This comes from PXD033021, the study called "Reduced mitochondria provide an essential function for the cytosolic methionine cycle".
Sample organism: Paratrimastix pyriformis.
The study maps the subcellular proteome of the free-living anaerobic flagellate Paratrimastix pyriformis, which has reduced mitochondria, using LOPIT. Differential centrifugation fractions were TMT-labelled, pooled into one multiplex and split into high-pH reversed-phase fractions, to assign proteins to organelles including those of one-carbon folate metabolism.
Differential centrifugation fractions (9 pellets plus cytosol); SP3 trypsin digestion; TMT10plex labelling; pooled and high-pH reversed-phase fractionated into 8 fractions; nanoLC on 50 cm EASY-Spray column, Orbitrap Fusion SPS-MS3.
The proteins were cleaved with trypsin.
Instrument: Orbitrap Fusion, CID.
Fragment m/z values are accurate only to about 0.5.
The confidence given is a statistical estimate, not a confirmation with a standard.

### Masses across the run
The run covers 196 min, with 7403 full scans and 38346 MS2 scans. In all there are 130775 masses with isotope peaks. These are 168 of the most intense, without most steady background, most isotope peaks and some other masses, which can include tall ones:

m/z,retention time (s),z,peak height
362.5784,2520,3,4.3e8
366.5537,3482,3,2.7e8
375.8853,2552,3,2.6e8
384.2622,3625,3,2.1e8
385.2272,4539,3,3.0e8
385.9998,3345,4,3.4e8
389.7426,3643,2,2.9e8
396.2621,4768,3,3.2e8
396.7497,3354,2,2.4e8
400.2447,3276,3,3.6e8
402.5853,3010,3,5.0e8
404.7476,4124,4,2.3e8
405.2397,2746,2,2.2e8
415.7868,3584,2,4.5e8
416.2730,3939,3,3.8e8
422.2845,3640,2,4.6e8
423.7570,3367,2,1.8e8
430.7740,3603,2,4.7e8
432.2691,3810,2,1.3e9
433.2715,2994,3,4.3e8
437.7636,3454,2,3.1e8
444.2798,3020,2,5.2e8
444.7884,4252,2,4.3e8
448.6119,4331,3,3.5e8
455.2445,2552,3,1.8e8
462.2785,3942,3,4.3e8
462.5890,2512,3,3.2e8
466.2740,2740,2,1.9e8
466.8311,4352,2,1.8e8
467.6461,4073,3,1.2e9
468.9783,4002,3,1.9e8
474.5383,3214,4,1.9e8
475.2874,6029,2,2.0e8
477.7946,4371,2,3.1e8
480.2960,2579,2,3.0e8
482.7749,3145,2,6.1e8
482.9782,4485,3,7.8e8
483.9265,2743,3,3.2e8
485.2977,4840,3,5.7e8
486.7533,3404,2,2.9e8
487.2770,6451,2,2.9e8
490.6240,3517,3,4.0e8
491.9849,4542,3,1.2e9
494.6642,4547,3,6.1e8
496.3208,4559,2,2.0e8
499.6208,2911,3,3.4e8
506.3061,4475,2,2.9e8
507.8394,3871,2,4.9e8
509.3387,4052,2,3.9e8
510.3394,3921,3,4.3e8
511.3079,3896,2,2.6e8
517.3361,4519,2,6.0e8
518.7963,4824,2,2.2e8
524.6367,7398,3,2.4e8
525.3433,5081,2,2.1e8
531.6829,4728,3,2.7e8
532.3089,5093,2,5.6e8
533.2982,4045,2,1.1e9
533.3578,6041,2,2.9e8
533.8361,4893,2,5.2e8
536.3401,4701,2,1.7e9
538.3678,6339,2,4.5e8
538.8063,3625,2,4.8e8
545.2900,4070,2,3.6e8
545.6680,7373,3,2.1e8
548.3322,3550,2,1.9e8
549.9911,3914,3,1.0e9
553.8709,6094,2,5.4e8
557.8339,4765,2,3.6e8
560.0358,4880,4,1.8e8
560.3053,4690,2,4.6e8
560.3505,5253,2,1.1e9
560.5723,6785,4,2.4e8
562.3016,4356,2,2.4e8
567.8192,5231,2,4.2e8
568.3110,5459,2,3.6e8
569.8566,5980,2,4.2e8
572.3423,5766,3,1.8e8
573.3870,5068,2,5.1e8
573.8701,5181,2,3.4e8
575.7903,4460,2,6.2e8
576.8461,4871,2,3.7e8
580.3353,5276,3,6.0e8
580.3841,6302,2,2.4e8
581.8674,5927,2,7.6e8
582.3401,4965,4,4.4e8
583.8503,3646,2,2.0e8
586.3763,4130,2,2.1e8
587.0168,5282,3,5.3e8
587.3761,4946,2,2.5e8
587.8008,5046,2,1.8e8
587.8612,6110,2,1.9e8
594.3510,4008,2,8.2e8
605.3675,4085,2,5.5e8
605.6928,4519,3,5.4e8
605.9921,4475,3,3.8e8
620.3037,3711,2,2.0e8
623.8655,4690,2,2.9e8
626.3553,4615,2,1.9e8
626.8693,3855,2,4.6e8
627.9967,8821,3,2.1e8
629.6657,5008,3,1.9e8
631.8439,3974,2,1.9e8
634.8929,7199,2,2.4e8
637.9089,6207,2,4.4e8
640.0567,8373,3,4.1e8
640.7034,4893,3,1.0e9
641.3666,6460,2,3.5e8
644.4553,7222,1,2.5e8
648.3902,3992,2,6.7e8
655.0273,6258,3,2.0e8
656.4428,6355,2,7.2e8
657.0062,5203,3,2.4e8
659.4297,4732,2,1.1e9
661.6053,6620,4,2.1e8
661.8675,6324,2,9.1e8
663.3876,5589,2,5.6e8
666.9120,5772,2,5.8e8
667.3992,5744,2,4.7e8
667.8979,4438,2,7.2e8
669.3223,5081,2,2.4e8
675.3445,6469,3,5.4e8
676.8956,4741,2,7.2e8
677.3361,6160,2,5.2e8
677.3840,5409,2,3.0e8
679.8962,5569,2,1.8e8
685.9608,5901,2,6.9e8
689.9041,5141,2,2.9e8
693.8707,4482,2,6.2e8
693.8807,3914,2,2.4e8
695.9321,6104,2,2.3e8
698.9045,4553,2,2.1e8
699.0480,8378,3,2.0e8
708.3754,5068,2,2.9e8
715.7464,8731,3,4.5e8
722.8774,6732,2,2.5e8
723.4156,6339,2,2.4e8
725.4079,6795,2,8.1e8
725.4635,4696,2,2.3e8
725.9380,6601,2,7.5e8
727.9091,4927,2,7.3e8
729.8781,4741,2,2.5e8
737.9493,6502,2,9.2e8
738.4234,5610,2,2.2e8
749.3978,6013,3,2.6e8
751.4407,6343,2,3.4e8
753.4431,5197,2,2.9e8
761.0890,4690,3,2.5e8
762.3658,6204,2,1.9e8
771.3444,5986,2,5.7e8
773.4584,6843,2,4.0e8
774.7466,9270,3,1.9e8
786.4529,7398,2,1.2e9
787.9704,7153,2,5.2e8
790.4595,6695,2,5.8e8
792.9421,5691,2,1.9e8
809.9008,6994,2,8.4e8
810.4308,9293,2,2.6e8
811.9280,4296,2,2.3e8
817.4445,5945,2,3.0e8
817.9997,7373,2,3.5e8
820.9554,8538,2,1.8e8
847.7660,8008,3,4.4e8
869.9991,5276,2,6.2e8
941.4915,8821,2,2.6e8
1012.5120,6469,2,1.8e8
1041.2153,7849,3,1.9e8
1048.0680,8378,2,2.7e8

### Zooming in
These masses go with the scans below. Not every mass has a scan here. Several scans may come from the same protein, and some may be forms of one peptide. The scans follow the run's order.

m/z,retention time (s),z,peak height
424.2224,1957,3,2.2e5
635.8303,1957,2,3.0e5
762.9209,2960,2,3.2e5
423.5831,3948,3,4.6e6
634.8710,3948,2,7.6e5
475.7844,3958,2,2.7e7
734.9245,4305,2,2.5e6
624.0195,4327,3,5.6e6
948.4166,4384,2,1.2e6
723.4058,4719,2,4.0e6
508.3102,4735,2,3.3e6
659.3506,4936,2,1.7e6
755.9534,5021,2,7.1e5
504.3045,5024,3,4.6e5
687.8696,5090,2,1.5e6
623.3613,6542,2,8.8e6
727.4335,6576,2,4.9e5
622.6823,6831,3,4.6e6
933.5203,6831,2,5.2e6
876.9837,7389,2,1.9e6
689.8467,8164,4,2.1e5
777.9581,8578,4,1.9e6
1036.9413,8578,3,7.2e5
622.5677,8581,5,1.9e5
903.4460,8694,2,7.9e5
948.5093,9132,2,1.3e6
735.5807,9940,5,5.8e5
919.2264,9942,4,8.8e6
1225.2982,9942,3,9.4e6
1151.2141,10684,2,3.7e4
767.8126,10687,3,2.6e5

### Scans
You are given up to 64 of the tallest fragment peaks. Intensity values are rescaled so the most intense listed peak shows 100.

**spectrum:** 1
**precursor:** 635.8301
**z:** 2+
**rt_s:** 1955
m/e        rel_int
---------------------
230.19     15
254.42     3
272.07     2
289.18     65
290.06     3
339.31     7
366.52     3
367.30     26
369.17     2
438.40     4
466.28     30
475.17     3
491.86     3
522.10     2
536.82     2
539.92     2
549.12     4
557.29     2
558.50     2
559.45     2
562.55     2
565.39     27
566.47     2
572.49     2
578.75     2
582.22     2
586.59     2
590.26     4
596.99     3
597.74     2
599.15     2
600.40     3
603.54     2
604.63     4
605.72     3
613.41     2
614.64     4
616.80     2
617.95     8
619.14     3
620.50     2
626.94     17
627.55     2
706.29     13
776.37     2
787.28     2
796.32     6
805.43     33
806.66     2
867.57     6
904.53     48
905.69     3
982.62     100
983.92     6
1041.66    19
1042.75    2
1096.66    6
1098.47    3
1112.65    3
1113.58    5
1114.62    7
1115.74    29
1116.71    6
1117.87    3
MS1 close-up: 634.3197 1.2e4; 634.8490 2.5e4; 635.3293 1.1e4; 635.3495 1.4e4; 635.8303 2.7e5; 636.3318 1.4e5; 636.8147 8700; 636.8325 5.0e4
Putative peptide: (tmt)-HVVAC(cam)ADGGR (0.99)
Protein: FYVE-type domain-containing protein (PAPYR_13164, A0ABQ8U293)
Annotation: y3 = 289.18; a1 = 339.31; b1 = 367.30; a2 = 438.40; b2 = 466.28; b3 = 565.39; b3 iso1 = 566.47; p-H2O 2+ = 626.94; y7 = 706.29; y8 = 805.43; b6 = 867.57; y9 = 904.53; y9 iso1 = 905.69; b7 = 982.62; b9 = 1096.66

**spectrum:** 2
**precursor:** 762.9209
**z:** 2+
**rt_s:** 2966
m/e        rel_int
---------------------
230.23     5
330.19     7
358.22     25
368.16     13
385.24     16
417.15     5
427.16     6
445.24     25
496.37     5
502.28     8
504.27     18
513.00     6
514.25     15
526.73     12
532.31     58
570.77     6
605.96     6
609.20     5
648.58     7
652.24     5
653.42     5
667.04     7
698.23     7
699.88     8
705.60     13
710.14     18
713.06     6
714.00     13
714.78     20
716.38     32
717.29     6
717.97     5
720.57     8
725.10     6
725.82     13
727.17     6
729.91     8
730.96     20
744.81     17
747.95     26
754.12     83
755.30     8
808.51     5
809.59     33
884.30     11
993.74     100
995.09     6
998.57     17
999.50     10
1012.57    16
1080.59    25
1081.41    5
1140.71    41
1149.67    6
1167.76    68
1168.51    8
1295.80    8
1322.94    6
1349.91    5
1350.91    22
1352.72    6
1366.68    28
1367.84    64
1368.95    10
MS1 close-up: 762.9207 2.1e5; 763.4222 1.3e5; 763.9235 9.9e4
Putative peptide: (tmt)-QSSPSPAQQPLR (0.99)
Protein: Uncharacterized protein (PAPYR_1418, A0ABQ8UV21)
Annotation: a1 = 330.19; b1 = 358.22; y3-NH3 = 368.16; y3 = 385.24; a2 = 417.15; b2-H2O = 427.16; b2 = 445.24; y4-NH3 = 496.37; a3 = 504.27; b3-H2O = 514.25; b3 = 532.31; b5 = 716.38; b5 iso1 = 717.29; p-H2O 2+ = 754.12; y7 = 809.59; y9 = 993.74; b8 = 1012.57; y10 = 1080.59; y10 iso1 = 1081.41; b9 = 1140.71; y11-H2O = 1149.67; y11 = 1167.76

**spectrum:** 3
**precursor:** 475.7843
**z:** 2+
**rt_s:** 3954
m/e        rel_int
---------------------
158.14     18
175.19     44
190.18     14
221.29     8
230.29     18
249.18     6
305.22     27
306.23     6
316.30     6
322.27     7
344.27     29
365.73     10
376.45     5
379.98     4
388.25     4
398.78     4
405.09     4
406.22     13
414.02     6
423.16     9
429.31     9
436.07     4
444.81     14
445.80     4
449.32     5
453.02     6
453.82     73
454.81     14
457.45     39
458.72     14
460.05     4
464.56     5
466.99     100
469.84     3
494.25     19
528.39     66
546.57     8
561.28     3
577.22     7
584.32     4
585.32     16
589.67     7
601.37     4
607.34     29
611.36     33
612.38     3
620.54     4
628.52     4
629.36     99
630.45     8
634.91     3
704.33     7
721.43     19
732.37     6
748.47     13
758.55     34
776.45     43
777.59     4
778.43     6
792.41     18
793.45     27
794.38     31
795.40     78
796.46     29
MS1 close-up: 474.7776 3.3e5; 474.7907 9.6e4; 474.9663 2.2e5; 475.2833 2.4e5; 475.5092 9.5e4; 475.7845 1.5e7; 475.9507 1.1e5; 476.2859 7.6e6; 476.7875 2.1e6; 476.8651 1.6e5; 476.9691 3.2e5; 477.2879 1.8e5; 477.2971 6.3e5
Putative peptide: (tmt)-GGLTAFR (0.70); else (tmt)-GGLATFR (0.15); else something else (0.15)
Protein: Tyrosine specific protein phosphatases domain-containing protein (PAPYR_9487, A0ABQ8U9W5), if the peptide is right
Annotation (first sequence): y1-NH3 = 158.14; y1 = 175.19; y2-NH3 = 305.22; a2 = 316.30; y2 = 322.27; b2 = 344.27; a3 = 429.31; b3 = 457.45; p-H2O 2+ = 466.99; y4 = 494.25; a5 = 601.37; y5 = 607.34; b5-H2O = 611.36; b5-H2O iso1 = 612.38; b5 = 629.36; b5 iso1 = 630.45; a6 = 748.47; b6 = 776.45; b6 iso1 = 777.59

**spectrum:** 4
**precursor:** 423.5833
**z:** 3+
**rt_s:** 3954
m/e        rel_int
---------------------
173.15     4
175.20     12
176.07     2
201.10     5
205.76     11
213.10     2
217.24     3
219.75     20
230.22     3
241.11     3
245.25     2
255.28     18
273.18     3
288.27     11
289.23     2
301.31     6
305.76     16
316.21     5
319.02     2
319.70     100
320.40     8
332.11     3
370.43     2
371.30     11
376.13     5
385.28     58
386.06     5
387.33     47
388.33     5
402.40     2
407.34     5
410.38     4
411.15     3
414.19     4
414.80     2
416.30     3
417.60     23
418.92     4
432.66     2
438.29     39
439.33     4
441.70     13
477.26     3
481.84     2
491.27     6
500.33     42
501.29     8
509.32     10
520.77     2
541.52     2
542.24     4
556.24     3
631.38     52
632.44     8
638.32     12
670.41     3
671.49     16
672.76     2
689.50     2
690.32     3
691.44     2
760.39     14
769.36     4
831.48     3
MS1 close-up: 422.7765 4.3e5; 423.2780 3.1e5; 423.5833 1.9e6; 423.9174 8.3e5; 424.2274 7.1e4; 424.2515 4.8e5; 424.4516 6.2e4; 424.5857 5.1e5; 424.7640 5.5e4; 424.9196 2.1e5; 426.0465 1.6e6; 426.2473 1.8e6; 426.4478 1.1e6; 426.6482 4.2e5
Putative peptide: (tmt)-AHAEMIVLR (0.99)
Protein: 3-beta hydroxysteroid dehydrogenase (PAPYR_2135, A0ABQ8UQW1)
Annotation: y1 = 175.20; b2 2+ = 219.75; b3 2+ = 255.28; y2 = 288.27; b1 = 301.31; y5 2+ = 316.21; b4 2+ = 319.70; b5 2+ = 385.28; y3 = 387.33; y3 iso1 = 388.33; a2 = 410.38; y7 2+ = 416.30; p-H2O 3+ = 417.60; b2 = 438.29; b2 iso1 = 439.33; b6 2+ = 441.70; y4 = 500.33; y4 iso1 = 501.29; b3 = 509.32; y5 = 631.38; y5 iso1 = 632.44; b4 = 638.32; y6 = 760.39; b5 = 769.36; y7 = 831.48

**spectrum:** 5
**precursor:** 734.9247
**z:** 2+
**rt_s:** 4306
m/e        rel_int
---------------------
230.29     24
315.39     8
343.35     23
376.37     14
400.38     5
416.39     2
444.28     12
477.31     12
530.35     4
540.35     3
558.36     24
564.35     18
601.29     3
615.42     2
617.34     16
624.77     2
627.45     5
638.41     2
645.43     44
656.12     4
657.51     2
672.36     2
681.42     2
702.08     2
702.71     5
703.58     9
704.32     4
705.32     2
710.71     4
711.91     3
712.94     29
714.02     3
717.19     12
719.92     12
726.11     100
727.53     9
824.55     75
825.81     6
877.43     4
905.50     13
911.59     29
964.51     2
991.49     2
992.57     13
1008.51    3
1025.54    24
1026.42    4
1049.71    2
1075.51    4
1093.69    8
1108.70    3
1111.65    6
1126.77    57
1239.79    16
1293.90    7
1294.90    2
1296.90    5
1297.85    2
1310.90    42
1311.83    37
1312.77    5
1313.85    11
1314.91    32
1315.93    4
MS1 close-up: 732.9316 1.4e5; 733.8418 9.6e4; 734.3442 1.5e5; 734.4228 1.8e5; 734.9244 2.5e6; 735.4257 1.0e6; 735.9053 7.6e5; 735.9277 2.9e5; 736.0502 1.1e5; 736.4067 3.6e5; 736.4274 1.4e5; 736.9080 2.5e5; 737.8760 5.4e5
Putative peptide: (tmt)-LTNSPYSTK(tmt) (0.99)
Protein: Uncharacterized protein (PAPYR_6470, A0ABQ8UKE6)
Annotation: a1 = 315.39; b1 = 343.35; y1 = 376.37; a2 = 416.39; b2 = 444.28; y2 = 477.31; a3 = 530.35; b3-H2O = 540.35; b3 = 558.36; y3 = 564.35; b4-H2O = 627.45; b4 = 645.43; p-H2O 2+ = 726.11; y4 = 727.53; y5 = 824.55; b6 = 905.50; y6 = 911.59; b7 = 992.57; y7-NH3 = 1008.51; y7 = 1025.54; y7 iso1 = 1026.42; b8-H2O = 1075.51; b8 = 1093.69; y8-H2O = 1108.70; y8 = 1126.77

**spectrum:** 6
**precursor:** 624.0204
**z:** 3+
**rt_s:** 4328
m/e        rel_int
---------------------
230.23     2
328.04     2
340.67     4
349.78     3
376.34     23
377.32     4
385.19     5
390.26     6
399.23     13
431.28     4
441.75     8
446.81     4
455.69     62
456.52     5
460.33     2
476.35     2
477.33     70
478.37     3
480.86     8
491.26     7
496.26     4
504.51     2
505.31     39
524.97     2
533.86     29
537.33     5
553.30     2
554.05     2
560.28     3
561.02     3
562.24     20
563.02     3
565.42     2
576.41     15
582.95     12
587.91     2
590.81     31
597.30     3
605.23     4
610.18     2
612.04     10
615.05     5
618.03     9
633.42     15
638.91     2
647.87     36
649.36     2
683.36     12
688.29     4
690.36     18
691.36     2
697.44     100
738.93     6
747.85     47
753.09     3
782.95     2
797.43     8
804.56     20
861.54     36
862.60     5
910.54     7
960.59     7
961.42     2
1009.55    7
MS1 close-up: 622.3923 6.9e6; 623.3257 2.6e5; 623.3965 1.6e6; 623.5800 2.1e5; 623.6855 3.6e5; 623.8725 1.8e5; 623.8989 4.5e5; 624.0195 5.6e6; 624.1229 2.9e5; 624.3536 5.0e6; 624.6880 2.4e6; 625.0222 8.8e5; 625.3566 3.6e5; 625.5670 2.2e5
Putative peptide: (tmt)-DDHTVLVGGGGGVTK(tmt) (0.99)
Protein: Pollen coat oleosin-glycine rich protein (PAPYR_2885, A0ABQ8USG3)
Annotation: b4 2+ = 349.78; y1 = 376.34; y1 iso1 = 377.32; b5 2+ = 399.23; y8 2+ = 431.28; b6 2+ = 455.69; y2 = 477.33; y2 iso1 = 478.37; y9 2+ = 480.86; b7 2+ = 505.31; b8 2+ = 533.86; y10 2+ = 537.33; b9 2+ = 562.24; y3 = 576.41; b10 2+ = 590.81; b3 = 597.30; p-H2O 3+ = 618.03; y4 = 633.42; b12 2+ = 647.87; y5 = 690.36; y5 iso1 = 691.36; b13 2+ = 697.44; b14 2+ = 747.85; b5 = 797.43; y7 = 804.56; y8 = 861.54; y8 iso1 = 862.60; b6 = 910.54; y9 = 960.59; y9 iso1 = 961.42; b7 = 1009.55

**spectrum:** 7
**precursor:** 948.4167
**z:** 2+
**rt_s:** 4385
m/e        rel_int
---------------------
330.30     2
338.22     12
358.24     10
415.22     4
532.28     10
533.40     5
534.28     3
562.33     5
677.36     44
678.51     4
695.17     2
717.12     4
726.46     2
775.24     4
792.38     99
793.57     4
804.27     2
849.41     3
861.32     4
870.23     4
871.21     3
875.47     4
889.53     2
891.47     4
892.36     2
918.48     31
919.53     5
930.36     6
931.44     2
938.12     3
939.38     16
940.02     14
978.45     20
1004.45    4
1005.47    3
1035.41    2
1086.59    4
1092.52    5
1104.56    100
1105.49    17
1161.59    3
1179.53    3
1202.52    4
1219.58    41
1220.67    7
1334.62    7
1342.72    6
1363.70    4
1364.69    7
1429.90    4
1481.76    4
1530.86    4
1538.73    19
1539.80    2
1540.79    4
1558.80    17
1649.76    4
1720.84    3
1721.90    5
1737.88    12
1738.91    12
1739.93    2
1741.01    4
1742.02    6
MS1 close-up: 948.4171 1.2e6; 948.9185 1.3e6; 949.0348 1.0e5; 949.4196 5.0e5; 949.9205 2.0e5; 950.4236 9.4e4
Putative peptide: (tmt)-QGFDDGEGGSYSEYR (0.99)
Protein: Uncharacterized protein (PAPYR_6470, A0ABQ8UKE6)
Annotation: a1 = 330.30; y2 = 338.22; b1 = 358.24; b2 = 415.22; b3 = 562.33; b4 = 677.36; b4 iso1 = 678.51; b5 = 792.38; b5 iso1 = 793.57; y6 = 804.27; b6 = 849.41; y7 = 861.32; y8 = 918.48; y8 iso1 = 919.53; p-H2O 2+ = 939.38; b7 = 978.45; b8 = 1035.41; y10-H2O = 1086.59; b9 = 1092.52; y10 = 1104.56; y10 iso1 = 1105.49; b10-H2O = 1161.59; b10 = 1179.53; y11-NH3 = 1202.52; y11 = 1219.58; y11 iso1 = 1220.67; y12 = 1334.62; b11 = 1342.72; y13 = 1481.76; y14 = 1538.73; y14 iso1 = 1539.80; b13-H2O = 1540.79; b13 = 1558.80; b14 = 1721.90

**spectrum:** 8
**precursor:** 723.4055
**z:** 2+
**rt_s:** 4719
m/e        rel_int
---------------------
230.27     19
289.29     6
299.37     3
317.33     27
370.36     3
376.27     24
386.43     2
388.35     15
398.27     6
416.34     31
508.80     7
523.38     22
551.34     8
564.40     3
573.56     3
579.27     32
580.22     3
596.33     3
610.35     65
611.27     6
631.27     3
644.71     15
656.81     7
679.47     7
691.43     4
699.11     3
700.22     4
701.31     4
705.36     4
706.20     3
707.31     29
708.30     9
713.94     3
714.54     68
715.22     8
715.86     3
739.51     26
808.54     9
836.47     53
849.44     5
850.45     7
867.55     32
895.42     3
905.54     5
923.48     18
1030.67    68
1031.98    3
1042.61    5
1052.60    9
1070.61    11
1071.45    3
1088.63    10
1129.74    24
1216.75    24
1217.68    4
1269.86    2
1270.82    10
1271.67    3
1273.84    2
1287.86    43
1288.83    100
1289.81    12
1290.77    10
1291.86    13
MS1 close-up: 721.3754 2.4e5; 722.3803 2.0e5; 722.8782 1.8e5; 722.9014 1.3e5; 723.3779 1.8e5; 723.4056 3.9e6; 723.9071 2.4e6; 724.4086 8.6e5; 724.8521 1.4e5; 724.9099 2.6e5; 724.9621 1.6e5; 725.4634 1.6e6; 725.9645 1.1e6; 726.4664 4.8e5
Putative peptide: (tmt)-SVYQESFK(tmt) (0.99)
Protein: Uncharacterized protein (PAPYR_3384, A0ABQ8USP0)
Annotation: a1 = 289.29; b1 = 317.33; y4 2+ = 370.36; y1 = 376.27; a2 = 388.35; b2-H2O = 398.27; b2 = 416.34; y2 = 523.38; a3 = 551.34; b3 = 579.27; b3 iso1 = 580.22; y3 = 610.35; y3 iso1 = 611.27; a4 = 679.47; b4 = 707.31; b4 iso1 = 708.30; p-H2O 2+ = 714.54; y4 = 739.51; a5 = 808.54; b5 = 836.47; y5-H2O = 849.44; y5-NH3 = 850.45; y5 = 867.55; b6-H2O = 905.54; b6 = 923.48; y6 = 1030.67; a7 = 1042.61; b7-H2O = 1052.60; b7 = 1070.61; b7 iso1 = 1071.45; y7 = 1129.74

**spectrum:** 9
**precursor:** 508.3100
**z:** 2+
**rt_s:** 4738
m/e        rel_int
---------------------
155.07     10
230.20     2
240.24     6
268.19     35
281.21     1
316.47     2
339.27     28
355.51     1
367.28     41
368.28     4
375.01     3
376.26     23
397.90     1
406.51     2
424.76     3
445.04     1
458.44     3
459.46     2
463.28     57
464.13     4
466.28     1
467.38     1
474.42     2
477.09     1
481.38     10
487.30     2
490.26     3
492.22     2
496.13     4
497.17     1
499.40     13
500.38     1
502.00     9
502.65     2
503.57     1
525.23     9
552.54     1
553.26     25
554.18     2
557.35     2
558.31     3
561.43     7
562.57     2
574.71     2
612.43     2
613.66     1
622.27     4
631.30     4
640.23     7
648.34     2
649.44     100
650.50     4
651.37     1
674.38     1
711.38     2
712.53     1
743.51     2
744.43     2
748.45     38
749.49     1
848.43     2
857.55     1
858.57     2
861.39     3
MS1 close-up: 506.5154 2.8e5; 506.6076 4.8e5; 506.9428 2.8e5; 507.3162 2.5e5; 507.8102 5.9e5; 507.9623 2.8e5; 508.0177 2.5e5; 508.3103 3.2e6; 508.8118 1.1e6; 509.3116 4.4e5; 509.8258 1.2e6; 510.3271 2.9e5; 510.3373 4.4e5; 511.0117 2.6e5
Putative peptide: PGIVWSK(tmt) (0.99)
Protein: Uncharacterized protein (PAPYR_10355, A0ABQ8UAC9)
Annotation: b2 = 155.07; a3 = 240.24; b3 = 268.19; a4 = 339.27; b4 = 367.28; b4 iso1 = 368.28; y1 = 376.26; y2 = 463.28; y2 iso1 = 464.13; p-H2O 2+ = 499.40; a5 = 525.23; b5 = 553.26; b5 iso1 = 554.18; b6-H2O = 622.27; y3-H2O = 631.30; b6 = 640.23; y3 = 649.44; y3 iso1 = 650.50; y4 = 748.45; y4 iso1 = 749.49; y5 = 861.39

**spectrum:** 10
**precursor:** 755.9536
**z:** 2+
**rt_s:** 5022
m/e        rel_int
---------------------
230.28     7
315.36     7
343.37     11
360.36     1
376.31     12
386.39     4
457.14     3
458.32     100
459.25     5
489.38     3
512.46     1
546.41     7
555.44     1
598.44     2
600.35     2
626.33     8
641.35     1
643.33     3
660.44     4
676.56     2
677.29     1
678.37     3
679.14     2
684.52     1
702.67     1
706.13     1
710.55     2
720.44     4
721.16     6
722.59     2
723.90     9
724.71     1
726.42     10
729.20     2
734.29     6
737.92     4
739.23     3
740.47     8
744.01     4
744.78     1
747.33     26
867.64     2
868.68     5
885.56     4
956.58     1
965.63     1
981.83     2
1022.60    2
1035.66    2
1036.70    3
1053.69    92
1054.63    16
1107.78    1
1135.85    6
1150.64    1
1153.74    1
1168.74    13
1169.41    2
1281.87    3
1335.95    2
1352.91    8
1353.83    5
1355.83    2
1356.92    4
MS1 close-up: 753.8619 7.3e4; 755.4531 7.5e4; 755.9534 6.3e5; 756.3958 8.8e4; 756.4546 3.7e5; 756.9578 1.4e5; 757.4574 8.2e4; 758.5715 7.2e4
Putative peptide: (tmt)-IDPAQPNGLK(tmt) (0.99)
Protein: Pollen coat oleosin-glycine rich protein (PAPYR_2885, A0ABQ8USG3)
Annotation: a1 = 315.36; b1 = 343.37; y1 = 376.31; b2 = 458.32; b2 iso1 = 459.25; y2 = 489.38; y3 = 546.41; a4 = 598.44; b4 = 626.33; y4 = 660.44; a5 = 726.42; y5-NH3 = 740.47; p-H2O 2+ = 747.33; y6-H2O = 867.64; y6-NH3 = 868.68; y6 = 885.56; b8 = 1022.60; y8-NH3 = 1036.70; y8 = 1053.69; y8 iso1 = 1054.63; b9 = 1135.85; y9 = 1168.74

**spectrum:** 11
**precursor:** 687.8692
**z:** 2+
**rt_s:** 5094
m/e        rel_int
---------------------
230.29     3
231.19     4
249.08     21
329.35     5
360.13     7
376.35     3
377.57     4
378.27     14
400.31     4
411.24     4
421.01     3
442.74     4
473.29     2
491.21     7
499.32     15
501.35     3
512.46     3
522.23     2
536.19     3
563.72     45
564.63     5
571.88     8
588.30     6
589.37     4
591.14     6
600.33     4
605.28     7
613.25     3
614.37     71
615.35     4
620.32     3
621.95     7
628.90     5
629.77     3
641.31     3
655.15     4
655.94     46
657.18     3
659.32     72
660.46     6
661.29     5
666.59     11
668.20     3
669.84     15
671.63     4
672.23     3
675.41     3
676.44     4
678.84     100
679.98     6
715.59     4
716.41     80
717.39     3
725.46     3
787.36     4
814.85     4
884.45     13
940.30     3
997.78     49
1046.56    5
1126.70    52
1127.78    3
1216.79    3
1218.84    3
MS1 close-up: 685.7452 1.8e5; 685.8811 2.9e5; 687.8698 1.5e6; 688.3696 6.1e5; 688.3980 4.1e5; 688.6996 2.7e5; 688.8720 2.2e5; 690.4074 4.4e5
Putative peptide: (tmt)-VATSQPALETE (0.99)
Protein: Uncharacterized protein (PAPYR_1418, A0ABQ8UV21)
Annotation: y2-H2O = 231.19; y2 = 249.08; b1 = 329.35; y3-H2O = 360.13; y3 = 378.27; b2 = 400.31; y4 = 491.21; b3 = 501.35; b4 = 588.30; y6-H2O = 641.31; y6 = 659.32; y6 iso1 = 660.46; p-H2O 2+ = 678.84; b5 = 716.41; b5 iso1 = 717.39; y7 = 787.36; b7 = 884.45; b8 = 997.78; y10 = 1046.56; b9 = 1126.70; b9 iso1 = 1127.78

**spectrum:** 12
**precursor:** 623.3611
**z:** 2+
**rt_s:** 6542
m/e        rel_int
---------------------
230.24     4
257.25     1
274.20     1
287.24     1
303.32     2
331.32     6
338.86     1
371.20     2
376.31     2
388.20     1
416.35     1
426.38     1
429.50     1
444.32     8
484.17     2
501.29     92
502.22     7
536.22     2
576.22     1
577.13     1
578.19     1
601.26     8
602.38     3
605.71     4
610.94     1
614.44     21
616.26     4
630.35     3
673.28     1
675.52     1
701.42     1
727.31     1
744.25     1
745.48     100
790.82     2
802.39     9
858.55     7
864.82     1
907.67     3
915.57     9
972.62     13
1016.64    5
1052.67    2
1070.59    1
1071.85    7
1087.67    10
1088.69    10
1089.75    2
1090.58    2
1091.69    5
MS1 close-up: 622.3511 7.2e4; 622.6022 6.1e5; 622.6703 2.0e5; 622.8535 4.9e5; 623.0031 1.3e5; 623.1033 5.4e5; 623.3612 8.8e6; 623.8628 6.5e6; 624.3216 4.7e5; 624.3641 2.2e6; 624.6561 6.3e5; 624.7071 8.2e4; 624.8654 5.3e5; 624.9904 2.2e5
Putative peptide: (tmt)-TLWDINVR (0.99)
Protein: 3-beta hydroxysteroid dehydrogenase (PAPYR_2135, A0ABQ8UQW1)
Annotation: b1 = 331.32; y3-NH3 = 371.20; b2 = 444.32; y4 = 501.29; y4 iso1 = 502.22; p-H2O 2+ = 614.44; y5 = 616.26; b3 = 630.35; b4 = 745.48; y6 = 802.39; b5 = 858.55; y7 = 915.57; b6 = 972.62; b7 = 1071.85

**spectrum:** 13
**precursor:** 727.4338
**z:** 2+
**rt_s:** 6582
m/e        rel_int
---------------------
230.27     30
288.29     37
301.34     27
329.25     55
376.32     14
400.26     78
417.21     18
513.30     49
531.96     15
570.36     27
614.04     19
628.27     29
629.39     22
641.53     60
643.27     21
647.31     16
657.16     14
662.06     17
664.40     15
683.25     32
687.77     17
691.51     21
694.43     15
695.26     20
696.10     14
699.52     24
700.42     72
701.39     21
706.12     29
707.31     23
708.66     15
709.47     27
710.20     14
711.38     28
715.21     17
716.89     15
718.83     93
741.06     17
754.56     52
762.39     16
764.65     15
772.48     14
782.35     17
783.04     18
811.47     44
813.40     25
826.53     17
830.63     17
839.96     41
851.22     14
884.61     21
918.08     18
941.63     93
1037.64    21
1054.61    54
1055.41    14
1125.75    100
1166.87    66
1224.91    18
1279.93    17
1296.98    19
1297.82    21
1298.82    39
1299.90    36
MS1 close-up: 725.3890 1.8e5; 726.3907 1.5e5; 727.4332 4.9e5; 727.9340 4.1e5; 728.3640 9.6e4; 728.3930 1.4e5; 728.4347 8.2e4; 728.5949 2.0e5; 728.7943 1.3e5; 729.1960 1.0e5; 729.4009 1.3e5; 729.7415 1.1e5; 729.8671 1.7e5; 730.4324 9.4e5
Putative peptide: (tmt)-VALGALGPEELR (0.99)
Protein: Non-specific serine/threonine protein kinase (PAPYR_10581, A0ABQ8U5P7)
Annotation: y2 = 288.29; a1 = 301.34; b1 = 329.25; b2 = 400.26; y3 = 417.21; b3 = 513.30; b4 = 570.36; b5 = 641.53; y5 = 643.27; y6 = 700.42; y6 iso1 = 701.39; p-H2O 2+ = 718.83; b6 = 754.56; b7 = 811.47; y7 = 813.40; y8 = 884.61; y9 = 941.63; b9 = 1037.64; y10 = 1054.61; y10 iso1 = 1055.41; y11 = 1125.75; b10 = 1166.87; b11 = 1279.93

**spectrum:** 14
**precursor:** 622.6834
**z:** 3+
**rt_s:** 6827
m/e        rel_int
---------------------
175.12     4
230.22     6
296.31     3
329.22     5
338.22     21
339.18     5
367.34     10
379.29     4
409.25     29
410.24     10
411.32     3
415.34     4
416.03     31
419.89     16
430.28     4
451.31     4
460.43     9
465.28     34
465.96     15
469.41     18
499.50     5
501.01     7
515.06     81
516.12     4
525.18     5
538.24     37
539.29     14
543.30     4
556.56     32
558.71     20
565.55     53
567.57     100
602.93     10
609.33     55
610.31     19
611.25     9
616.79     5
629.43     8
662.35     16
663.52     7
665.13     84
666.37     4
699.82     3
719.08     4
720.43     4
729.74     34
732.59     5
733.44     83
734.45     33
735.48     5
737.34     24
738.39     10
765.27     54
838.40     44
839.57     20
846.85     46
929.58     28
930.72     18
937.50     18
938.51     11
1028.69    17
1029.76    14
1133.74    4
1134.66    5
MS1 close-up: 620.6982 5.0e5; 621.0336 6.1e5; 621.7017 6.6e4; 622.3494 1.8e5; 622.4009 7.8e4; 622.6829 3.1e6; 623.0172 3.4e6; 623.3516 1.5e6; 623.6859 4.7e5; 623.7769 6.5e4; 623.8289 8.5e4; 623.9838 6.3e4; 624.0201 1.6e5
Putative peptide: (tmt)-VLGYAPVVTQAEAYR (0.99)
Protein: 3-beta hydroxysteroid dehydrogenase (PAPYR_2135, A0ABQ8UQW1)
Annotation: y1 = 175.12; b1 = 329.22; y2 = 338.22; b5 2+ = 367.34; y3 = 409.25; y3 iso1 = 410.24; y7 2+ = 419.89; y8-H2O 2+ = 460.43; b7 2+ = 465.28; y8 2+ = 469.41; b3 = 499.50; b8 2+ = 515.06; y4 = 538.24; y4 iso1 = 539.29; b9-H2O 2+ = 556.56; b9 2+ = 565.55; y10 2+ = 567.57; y11 2+ = 602.93; y5 = 609.33; y5 iso1 = 610.31; p-H2O 3+ = 616.79; b10 2+ = 629.43; b4 = 662.35; b4 iso1 = 663.52; b11 2+ = 665.13; b12 2+ = 729.74; b5 = 733.44; b5 iso1 = 734.45; y6 = 737.34; y6 iso1 = 738.39; b13 2+ = 765.27; y7 = 838.40; y7 iso1 = 839.57; b14 2+ = 846.85; b7 = 929.58; b7 iso1 = 930.72; y8 = 937.50; y8 iso1 = 938.51; b8 = 1028.69; y10 = 1133.74

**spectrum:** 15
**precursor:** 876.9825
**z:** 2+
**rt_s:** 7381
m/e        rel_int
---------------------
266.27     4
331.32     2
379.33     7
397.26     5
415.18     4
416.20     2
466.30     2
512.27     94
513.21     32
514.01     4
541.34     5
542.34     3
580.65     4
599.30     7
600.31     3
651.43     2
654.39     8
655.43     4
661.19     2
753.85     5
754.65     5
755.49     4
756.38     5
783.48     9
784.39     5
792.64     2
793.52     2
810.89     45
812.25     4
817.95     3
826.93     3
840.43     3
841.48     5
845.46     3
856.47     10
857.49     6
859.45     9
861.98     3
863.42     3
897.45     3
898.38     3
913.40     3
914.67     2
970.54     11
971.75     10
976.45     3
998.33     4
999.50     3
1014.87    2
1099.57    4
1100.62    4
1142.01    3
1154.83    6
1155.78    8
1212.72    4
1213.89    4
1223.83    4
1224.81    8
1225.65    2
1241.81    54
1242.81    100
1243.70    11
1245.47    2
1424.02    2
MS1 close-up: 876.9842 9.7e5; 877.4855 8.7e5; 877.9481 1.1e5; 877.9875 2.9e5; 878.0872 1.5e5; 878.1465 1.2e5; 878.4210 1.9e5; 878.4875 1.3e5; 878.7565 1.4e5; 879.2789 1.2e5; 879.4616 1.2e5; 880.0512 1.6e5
Putative peptide: (tmt)-TPIITTGGPSSPPALD (0.99)
Protein: Uncharacterized protein (PAPYR_10355, A0ABQ8UAC9)
Annotation: b1 = 331.32; y4-H2O = 397.26; y4 = 415.18; y5 = 512.27; y5 iso1 = 513.21; b3 = 541.34; y6 = 599.30; y6 iso1 = 600.31; b4 = 654.39; b4 iso1 = 655.43; b5 = 755.49; y8 = 783.48; y8 iso1 = 784.39; y9 = 840.43; b6 = 856.47; b6 iso1 = 857.49; y10 = 897.45; b8 = 970.54; y12 = 1099.57; y13 = 1212.72; b11-H2O = 1223.83; b11 = 1241.81

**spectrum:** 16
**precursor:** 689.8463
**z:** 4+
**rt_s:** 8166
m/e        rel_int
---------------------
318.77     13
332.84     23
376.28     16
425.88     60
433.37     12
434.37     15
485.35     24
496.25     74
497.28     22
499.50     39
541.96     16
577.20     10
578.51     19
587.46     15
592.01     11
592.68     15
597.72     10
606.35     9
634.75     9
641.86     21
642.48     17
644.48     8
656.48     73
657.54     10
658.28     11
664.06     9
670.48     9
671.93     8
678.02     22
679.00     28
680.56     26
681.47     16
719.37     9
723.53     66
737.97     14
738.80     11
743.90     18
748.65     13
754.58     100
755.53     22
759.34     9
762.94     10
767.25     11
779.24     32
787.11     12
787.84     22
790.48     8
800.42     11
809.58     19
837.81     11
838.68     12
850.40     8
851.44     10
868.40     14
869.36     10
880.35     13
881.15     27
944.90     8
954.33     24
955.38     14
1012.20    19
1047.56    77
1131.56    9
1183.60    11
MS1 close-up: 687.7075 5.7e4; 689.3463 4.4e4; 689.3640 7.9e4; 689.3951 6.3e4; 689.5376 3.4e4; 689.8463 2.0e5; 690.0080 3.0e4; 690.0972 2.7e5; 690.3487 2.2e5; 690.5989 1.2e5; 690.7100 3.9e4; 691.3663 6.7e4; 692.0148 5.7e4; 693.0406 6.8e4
Putative peptide: (tmt)-EHPAADFWQYAETLTHVQLDR (0.99)
Protein: Uncharacterized protein (PAPYR_6470, A0ABQ8UKE6)
Annotation: b4 2+ = 332.84; b6 2+ = 425.88; b2 = 496.25; b2 iso1 = 497.28; b7 2+ = 499.50; y9 2+ = 541.96; y10 2+ = 606.35; y11 2+ = 641.86; b9 2+ = 656.48; y12 2+ = 723.53; b10 2+ = 737.97; y19 3+ = 754.58; y6 = 767.25; b12 2+ = 837.81; b6 = 850.40; y7-NH3 = 851.44; y7 = 868.40; y7 iso1 = 869.36; y14 2+ = 880.35; b14 2+ or y15-H2O 2+ = 944.90; y15 2+ = 954.33; b8 = 1183.60

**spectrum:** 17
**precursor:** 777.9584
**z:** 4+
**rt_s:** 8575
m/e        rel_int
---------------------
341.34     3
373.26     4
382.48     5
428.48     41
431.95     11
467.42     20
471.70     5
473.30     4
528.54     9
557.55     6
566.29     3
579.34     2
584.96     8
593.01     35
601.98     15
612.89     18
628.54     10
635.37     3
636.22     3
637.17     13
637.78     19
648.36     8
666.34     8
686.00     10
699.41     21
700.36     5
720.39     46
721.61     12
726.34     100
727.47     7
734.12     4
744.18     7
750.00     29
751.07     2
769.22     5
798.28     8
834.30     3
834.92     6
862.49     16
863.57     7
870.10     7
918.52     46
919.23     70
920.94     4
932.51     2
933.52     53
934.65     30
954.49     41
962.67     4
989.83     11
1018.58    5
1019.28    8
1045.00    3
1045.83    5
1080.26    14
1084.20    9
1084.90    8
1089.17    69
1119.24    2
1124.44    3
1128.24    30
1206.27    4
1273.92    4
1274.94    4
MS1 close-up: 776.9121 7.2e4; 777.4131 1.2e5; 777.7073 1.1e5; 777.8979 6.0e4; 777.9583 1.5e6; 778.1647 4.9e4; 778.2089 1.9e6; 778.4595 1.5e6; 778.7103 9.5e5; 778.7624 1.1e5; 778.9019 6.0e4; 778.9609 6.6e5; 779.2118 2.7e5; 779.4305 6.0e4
Putative peptide: (tmt)-FTTSPVAPTAAPALLATTLISRPEPK(tmt) (0.99)
Protein: Pollen coat oleosin-glycine rich protein (PAPYR_2885, A0ABQ8USG3)
Annotation: y5 2+ = 428.48; b6 2+ = 431.95; b7 2+ = 467.42; y2 = 473.30; y7 2+ = 528.54; b3 = 579.34; y8 2+ = 584.96; y15 3+ = 612.89; y9 2+ = 635.37; b4-H2O = 648.36; b4 = 666.34; y10 2+ or b12 2+ = 686.00; y4 = 699.41; y4 iso1 = 700.36; y19 3+ = 726.34; y20 3+ = 750.00; b6 = 862.49; b6 iso1 = 863.57; y15 2+ = 918.52; b7 = 933.52; b7 iso1 = 934.65; y16 2+ = 954.49; y17 2+ = 989.83; b19-H2O 2+ = 1018.58; b20 2+ = 1084.20; y20 2+ = 1124.44

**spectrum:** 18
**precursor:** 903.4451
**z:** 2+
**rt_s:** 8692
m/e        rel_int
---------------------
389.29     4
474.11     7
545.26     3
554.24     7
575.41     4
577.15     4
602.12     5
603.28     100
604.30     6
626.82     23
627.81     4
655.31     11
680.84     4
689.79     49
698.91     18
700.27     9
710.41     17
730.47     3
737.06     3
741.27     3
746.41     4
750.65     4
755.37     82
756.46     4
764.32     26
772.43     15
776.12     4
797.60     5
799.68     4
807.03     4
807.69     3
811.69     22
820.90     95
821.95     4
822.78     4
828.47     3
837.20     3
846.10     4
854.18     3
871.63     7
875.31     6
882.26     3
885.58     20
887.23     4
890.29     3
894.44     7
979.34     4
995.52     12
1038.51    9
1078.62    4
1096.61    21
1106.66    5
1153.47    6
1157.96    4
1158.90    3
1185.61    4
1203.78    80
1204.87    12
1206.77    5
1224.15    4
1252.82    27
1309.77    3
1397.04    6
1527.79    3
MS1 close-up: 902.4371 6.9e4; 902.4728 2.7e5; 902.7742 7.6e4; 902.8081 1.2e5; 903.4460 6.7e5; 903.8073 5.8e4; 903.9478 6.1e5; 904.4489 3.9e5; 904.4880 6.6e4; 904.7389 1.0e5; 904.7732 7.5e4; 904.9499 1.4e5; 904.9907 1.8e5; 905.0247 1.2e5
Putative peptide: (tmt)-DEEPPPTTGVGSMLF (0.99)
Protein: Pollen coat oleosin-glycine rich protein (PAPYR_2885, A0ABQ8USG3)
Annotation: b2 = 474.11; y5 = 554.24; a3 = 575.41; b3 = 603.28; b3 iso1 = 604.30; b4 = 700.27; y7 = 710.41; b5 = 797.60; y8 = 811.69; b7 = 995.52; b8-H2O = 1078.62; b8 = 1096.61; y11 = 1106.66; b9 = 1153.47; y12-H2O = 1185.61; y12 = 1203.78; y12 iso1 = 1204.87; b10 = 1252.82; b11 = 1309.77; b13 = 1527.79

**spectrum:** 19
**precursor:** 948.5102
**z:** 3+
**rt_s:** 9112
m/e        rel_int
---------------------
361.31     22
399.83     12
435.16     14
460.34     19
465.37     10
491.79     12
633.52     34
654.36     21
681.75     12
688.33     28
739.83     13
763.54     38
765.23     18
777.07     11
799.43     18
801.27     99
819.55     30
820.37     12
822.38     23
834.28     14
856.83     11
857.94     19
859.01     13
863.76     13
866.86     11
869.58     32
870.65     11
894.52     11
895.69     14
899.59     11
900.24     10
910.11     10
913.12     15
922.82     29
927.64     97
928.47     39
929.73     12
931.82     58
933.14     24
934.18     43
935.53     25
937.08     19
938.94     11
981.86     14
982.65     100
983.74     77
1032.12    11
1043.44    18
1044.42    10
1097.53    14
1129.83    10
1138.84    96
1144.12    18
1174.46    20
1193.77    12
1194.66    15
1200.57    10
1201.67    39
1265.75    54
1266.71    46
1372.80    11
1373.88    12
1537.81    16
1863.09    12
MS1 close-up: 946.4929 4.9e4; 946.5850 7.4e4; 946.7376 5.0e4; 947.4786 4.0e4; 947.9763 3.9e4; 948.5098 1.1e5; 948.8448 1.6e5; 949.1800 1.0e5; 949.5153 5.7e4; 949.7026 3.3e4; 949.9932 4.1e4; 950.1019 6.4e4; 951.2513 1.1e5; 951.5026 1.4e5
Putative peptide: (tmt)-QLEVVAIPNIGTNPAYDPDFAITR (0.90)
Protein: Tyrosine specific protein phosphatases domain-containing protein (PAPYR_9487, A0ABQ8U9W5)
Annotation: y4 = 460.34; y11 2+ = 633.52; y7 = 819.55; y7 iso1 = 820.37; b6 = 869.58; b6 iso1 = 870.65; y17 2+ = 931.82; y8 = 934.18; b7 = 982.65; b7 iso1 = 983.74; y9 = 1097.53; b9 = 1193.77; y11 = 1265.75; y11 iso1 = 1266.71; y14 = 1537.81

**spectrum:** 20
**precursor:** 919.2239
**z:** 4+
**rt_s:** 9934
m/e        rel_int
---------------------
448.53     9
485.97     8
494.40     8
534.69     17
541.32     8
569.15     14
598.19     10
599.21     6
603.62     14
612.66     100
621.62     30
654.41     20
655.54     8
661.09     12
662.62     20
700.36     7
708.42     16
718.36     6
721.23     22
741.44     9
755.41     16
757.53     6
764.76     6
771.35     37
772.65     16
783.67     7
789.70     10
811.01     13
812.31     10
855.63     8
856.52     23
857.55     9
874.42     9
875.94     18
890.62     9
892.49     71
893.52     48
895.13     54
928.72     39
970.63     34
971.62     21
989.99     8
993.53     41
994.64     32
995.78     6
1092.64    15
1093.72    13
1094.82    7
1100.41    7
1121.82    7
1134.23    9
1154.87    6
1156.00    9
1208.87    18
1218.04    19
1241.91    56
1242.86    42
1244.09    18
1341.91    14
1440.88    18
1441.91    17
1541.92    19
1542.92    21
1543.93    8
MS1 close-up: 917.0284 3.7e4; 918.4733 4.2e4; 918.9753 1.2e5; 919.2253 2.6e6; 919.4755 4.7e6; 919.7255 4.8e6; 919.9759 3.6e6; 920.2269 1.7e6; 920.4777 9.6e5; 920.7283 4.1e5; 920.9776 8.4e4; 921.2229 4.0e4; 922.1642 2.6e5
Against scan 15, this peptide measures about 1920.92 Da heavier. Shared peaks include scan 15's b3, b4, b5, b6, b8 and b11.
Putative peptide: (tmt)-TPIITTGGPSSPPALDPSFTAAGSEVTPSPSFTTGV (0.90)
Protein: Uncharacterized protein (PAPYR_10355, A0ABQ8UAC9)
Annotation: b8 2+ = 485.97; b3 = 541.32; b11 2+ = 621.62; b4 = 654.41; b4 iso1 = 655.54; y7 = 708.42; b5 = 755.41; b6 = 856.52; b6 iso1 = 857.55; y9-H2O = 874.42; y9 = 892.49; y9 iso1 = 893.52; b8 = 970.63; b8 iso1 = 971.62; y10 = 993.53; y10 iso1 = 994.64; y11 = 1092.64; y11 iso1 = 1093.72; b11 = 1241.91; b11 iso1 = 1242.86

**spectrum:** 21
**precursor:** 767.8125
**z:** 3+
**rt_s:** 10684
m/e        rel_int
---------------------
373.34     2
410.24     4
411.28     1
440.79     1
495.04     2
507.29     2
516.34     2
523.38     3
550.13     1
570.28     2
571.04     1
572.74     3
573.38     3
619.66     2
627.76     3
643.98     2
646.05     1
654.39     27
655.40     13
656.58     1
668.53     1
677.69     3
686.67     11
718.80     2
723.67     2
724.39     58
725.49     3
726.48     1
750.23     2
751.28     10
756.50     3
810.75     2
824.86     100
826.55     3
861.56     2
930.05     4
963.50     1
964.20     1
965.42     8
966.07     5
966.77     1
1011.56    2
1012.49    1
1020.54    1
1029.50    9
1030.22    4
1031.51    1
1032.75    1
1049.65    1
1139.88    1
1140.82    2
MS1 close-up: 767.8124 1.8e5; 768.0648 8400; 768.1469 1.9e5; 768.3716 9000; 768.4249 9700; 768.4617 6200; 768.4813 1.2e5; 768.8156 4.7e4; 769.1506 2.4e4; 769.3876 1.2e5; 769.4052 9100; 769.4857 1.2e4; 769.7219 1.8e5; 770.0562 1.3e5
Putative peptide: (tmt)-LYLLETSLQK(tmt)PLAQLL (0.99)
Protein: Pollen coat oleosin-glycine rich protein (PAPYR_2885, A0ABQ8USG3)
Annotation: y8 2+ = 570.28; y6 = 654.39; y6 iso1 = 655.40; b10 2+ = 824.86; b13 2+ = 965.42; b14 2+ = 1029.50

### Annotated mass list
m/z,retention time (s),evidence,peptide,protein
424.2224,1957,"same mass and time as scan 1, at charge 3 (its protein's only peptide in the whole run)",(tmt)-HVVAC(cam)ADGGR,FYVE-type domain-containing protein (A0ABQ8U293) (rests on one peptide)
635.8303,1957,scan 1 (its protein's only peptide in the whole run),(tmt)-HVVAC(cam)ADGGR,FYVE-type domain-containing protein (A0ABQ8U293) (rests on one peptide)
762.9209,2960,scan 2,(tmt)-QSSPSPAQQPLR,Uncharacterized protein (A0ABQ8UV21)
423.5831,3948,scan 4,(tmt)-AHAEMIVLR,3-beta hydroxysteroid dehydrogenase (A0ABQ8UQW1)
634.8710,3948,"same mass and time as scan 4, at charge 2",(tmt)-AHAEMIVLR,3-beta hydroxysteroid dehydrogenase (A0ABQ8UQW1)
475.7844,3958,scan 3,(tmt)-GGLTAFR (uncertain),"Tyrosine specific protein phosphatases domain-containing protein (A0ABQ8U9W5), if the peptide is right"
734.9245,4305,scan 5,(tmt)-LTNSPYSTK(tmt),Uncharacterized protein (A0ABQ8UKE6)
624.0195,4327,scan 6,(tmt)-DDHTVLVGGGGGVTK(tmt),Pollen coat oleosin-glycine rich protein (A0ABQ8USG3)
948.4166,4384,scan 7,(tmt)-QGFDDGEGGSYSEYR,Uncharacterized protein (A0ABQ8UKE6)
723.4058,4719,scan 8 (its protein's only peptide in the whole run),(tmt)-SVYQESFK(tmt),Uncharacterized protein (A0ABQ8USP0) (rests on one peptide)
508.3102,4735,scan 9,PGIVWSK(tmt),Uncharacterized protein (A0ABQ8UAC9)
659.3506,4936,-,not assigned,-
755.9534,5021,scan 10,(tmt)-IDPAQPNGLK(tmt),Pollen coat oleosin-glycine rich protein (A0ABQ8USG3)
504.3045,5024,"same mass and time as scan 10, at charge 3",(tmt)-IDPAQPNGLK(tmt),Pollen coat oleosin-glycine rich protein (A0ABQ8USG3)
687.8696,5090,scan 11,(tmt)-VATSQPALETE,Uncharacterized protein (A0ABQ8UV21)
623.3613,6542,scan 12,(tmt)-TLWDINVR,3-beta hydroxysteroid dehydrogenase (A0ABQ8UQW1)
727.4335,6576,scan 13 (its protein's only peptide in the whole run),(tmt)-VALGALGPEELR,Non-specific serine/threonine protein kinase (A0ABQ8U5P7) (rests on one peptide)
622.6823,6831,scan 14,(tmt)-VLGYAPVVTQAEAYR,3-beta hydroxysteroid dehydrogenase (A0ABQ8UQW1)
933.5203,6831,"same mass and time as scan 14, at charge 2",(tmt)-VLGYAPVVTQAEAYR,3-beta hydroxysteroid dehydrogenase (A0ABQ8UQW1)
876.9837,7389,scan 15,(tmt)-TPIITTGGPSSPPALD,Uncharacterized protein (A0ABQ8UAC9)
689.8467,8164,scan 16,(tmt)-EHPAADFWQYAETLTHVQLDR,Uncharacterized protein (A0ABQ8UKE6)
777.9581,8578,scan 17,(tmt)-FTTSPVAPTAAPALLATTLISRPEPK(tmt),Pollen coat oleosin-glycine rich protein (A0ABQ8USG3)
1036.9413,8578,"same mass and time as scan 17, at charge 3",(tmt)-FTTSPVAPTAAPALLATTLISRPEPK(tmt),Pollen coat oleosin-glycine rich protein (A0ABQ8USG3)
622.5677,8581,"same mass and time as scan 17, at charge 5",(tmt)-FTTSPVAPTAAPALLATTLISRPEPK(tmt),Pollen coat oleosin-glycine rich protein (A0ABQ8USG3)
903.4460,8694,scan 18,(tmt)-DEEPPPTTGVGSMLF,Pollen coat oleosin-glycine rich protein (A0ABQ8USG3)
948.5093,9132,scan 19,(tmt)-QLEVVAIPNIGTNPAYDPDFAITR,Tyrosine specific protein phosphatases domain-containing protein (A0ABQ8U9W5)
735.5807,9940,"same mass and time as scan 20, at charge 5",(tmt)-TPIITTGGPSSPPALDPSFTAAGSEVTPSPSFTTGV,Uncharacterized protein (A0ABQ8UAC9)
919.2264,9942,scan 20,(tmt)-TPIITTGGPSSPPALDPSFTAAGSEVTPSPSFTTGV,Uncharacterized protein (A0ABQ8UAC9)
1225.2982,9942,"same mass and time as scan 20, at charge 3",(tmt)-TPIITTGGPSSPPALDPSFTAAGSEVTPSPSFTTGV,Uncharacterized protein (A0ABQ8UAC9)
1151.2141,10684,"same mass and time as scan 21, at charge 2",(tmt)-LYLLETSLQK(tmt)PLAQLL,Pollen coat oleosin-glycine rich protein (A0ABQ8USG3)
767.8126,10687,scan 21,(tmt)-LYLLETSLQK(tmt)PLAQLL,Pollen coat oleosin-glycine rich protein (A0ABQ8USG3)

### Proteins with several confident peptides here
- Scans 2 and 11: 2 peptides of Uncharacterized protein (PAPYR_1418, A0ABQ8UV21). These scans cover residues 134-145 and 365-375 of its 375 residues.
- Scans 4, 12 and 14: 3 peptides of 3-beta hydroxysteroid dehydrogenase (PAPYR_2135, A0ABQ8UQW1). These scans cover residues 90-97, 153-161 and 382-396 of its 483 residues.
- Scans 5, 7 and 16: 3 peptides of Uncharacterized protein (PAPYR_6470, A0ABQ8UKE6). These scans cover residues 400-414, 802-810 and 1055-1075 of its 1596 residues.
- Scans 6, 10, 17, 18 and 21: 5 peptides of Pollen coat oleosin-glycine rich protein (PAPYR_2885, A0ABQ8USG3). These scans cover residues 17-31, 43-52, 217-257 and 394-409 of its 2351 residues.
- Scans 9, 15 and 20: 3 peptides of Uncharacterized protein (PAPYR_10355, A0ABQ8UAC9). These scans cover residues 2-8 and 126-161 of its 161 residues.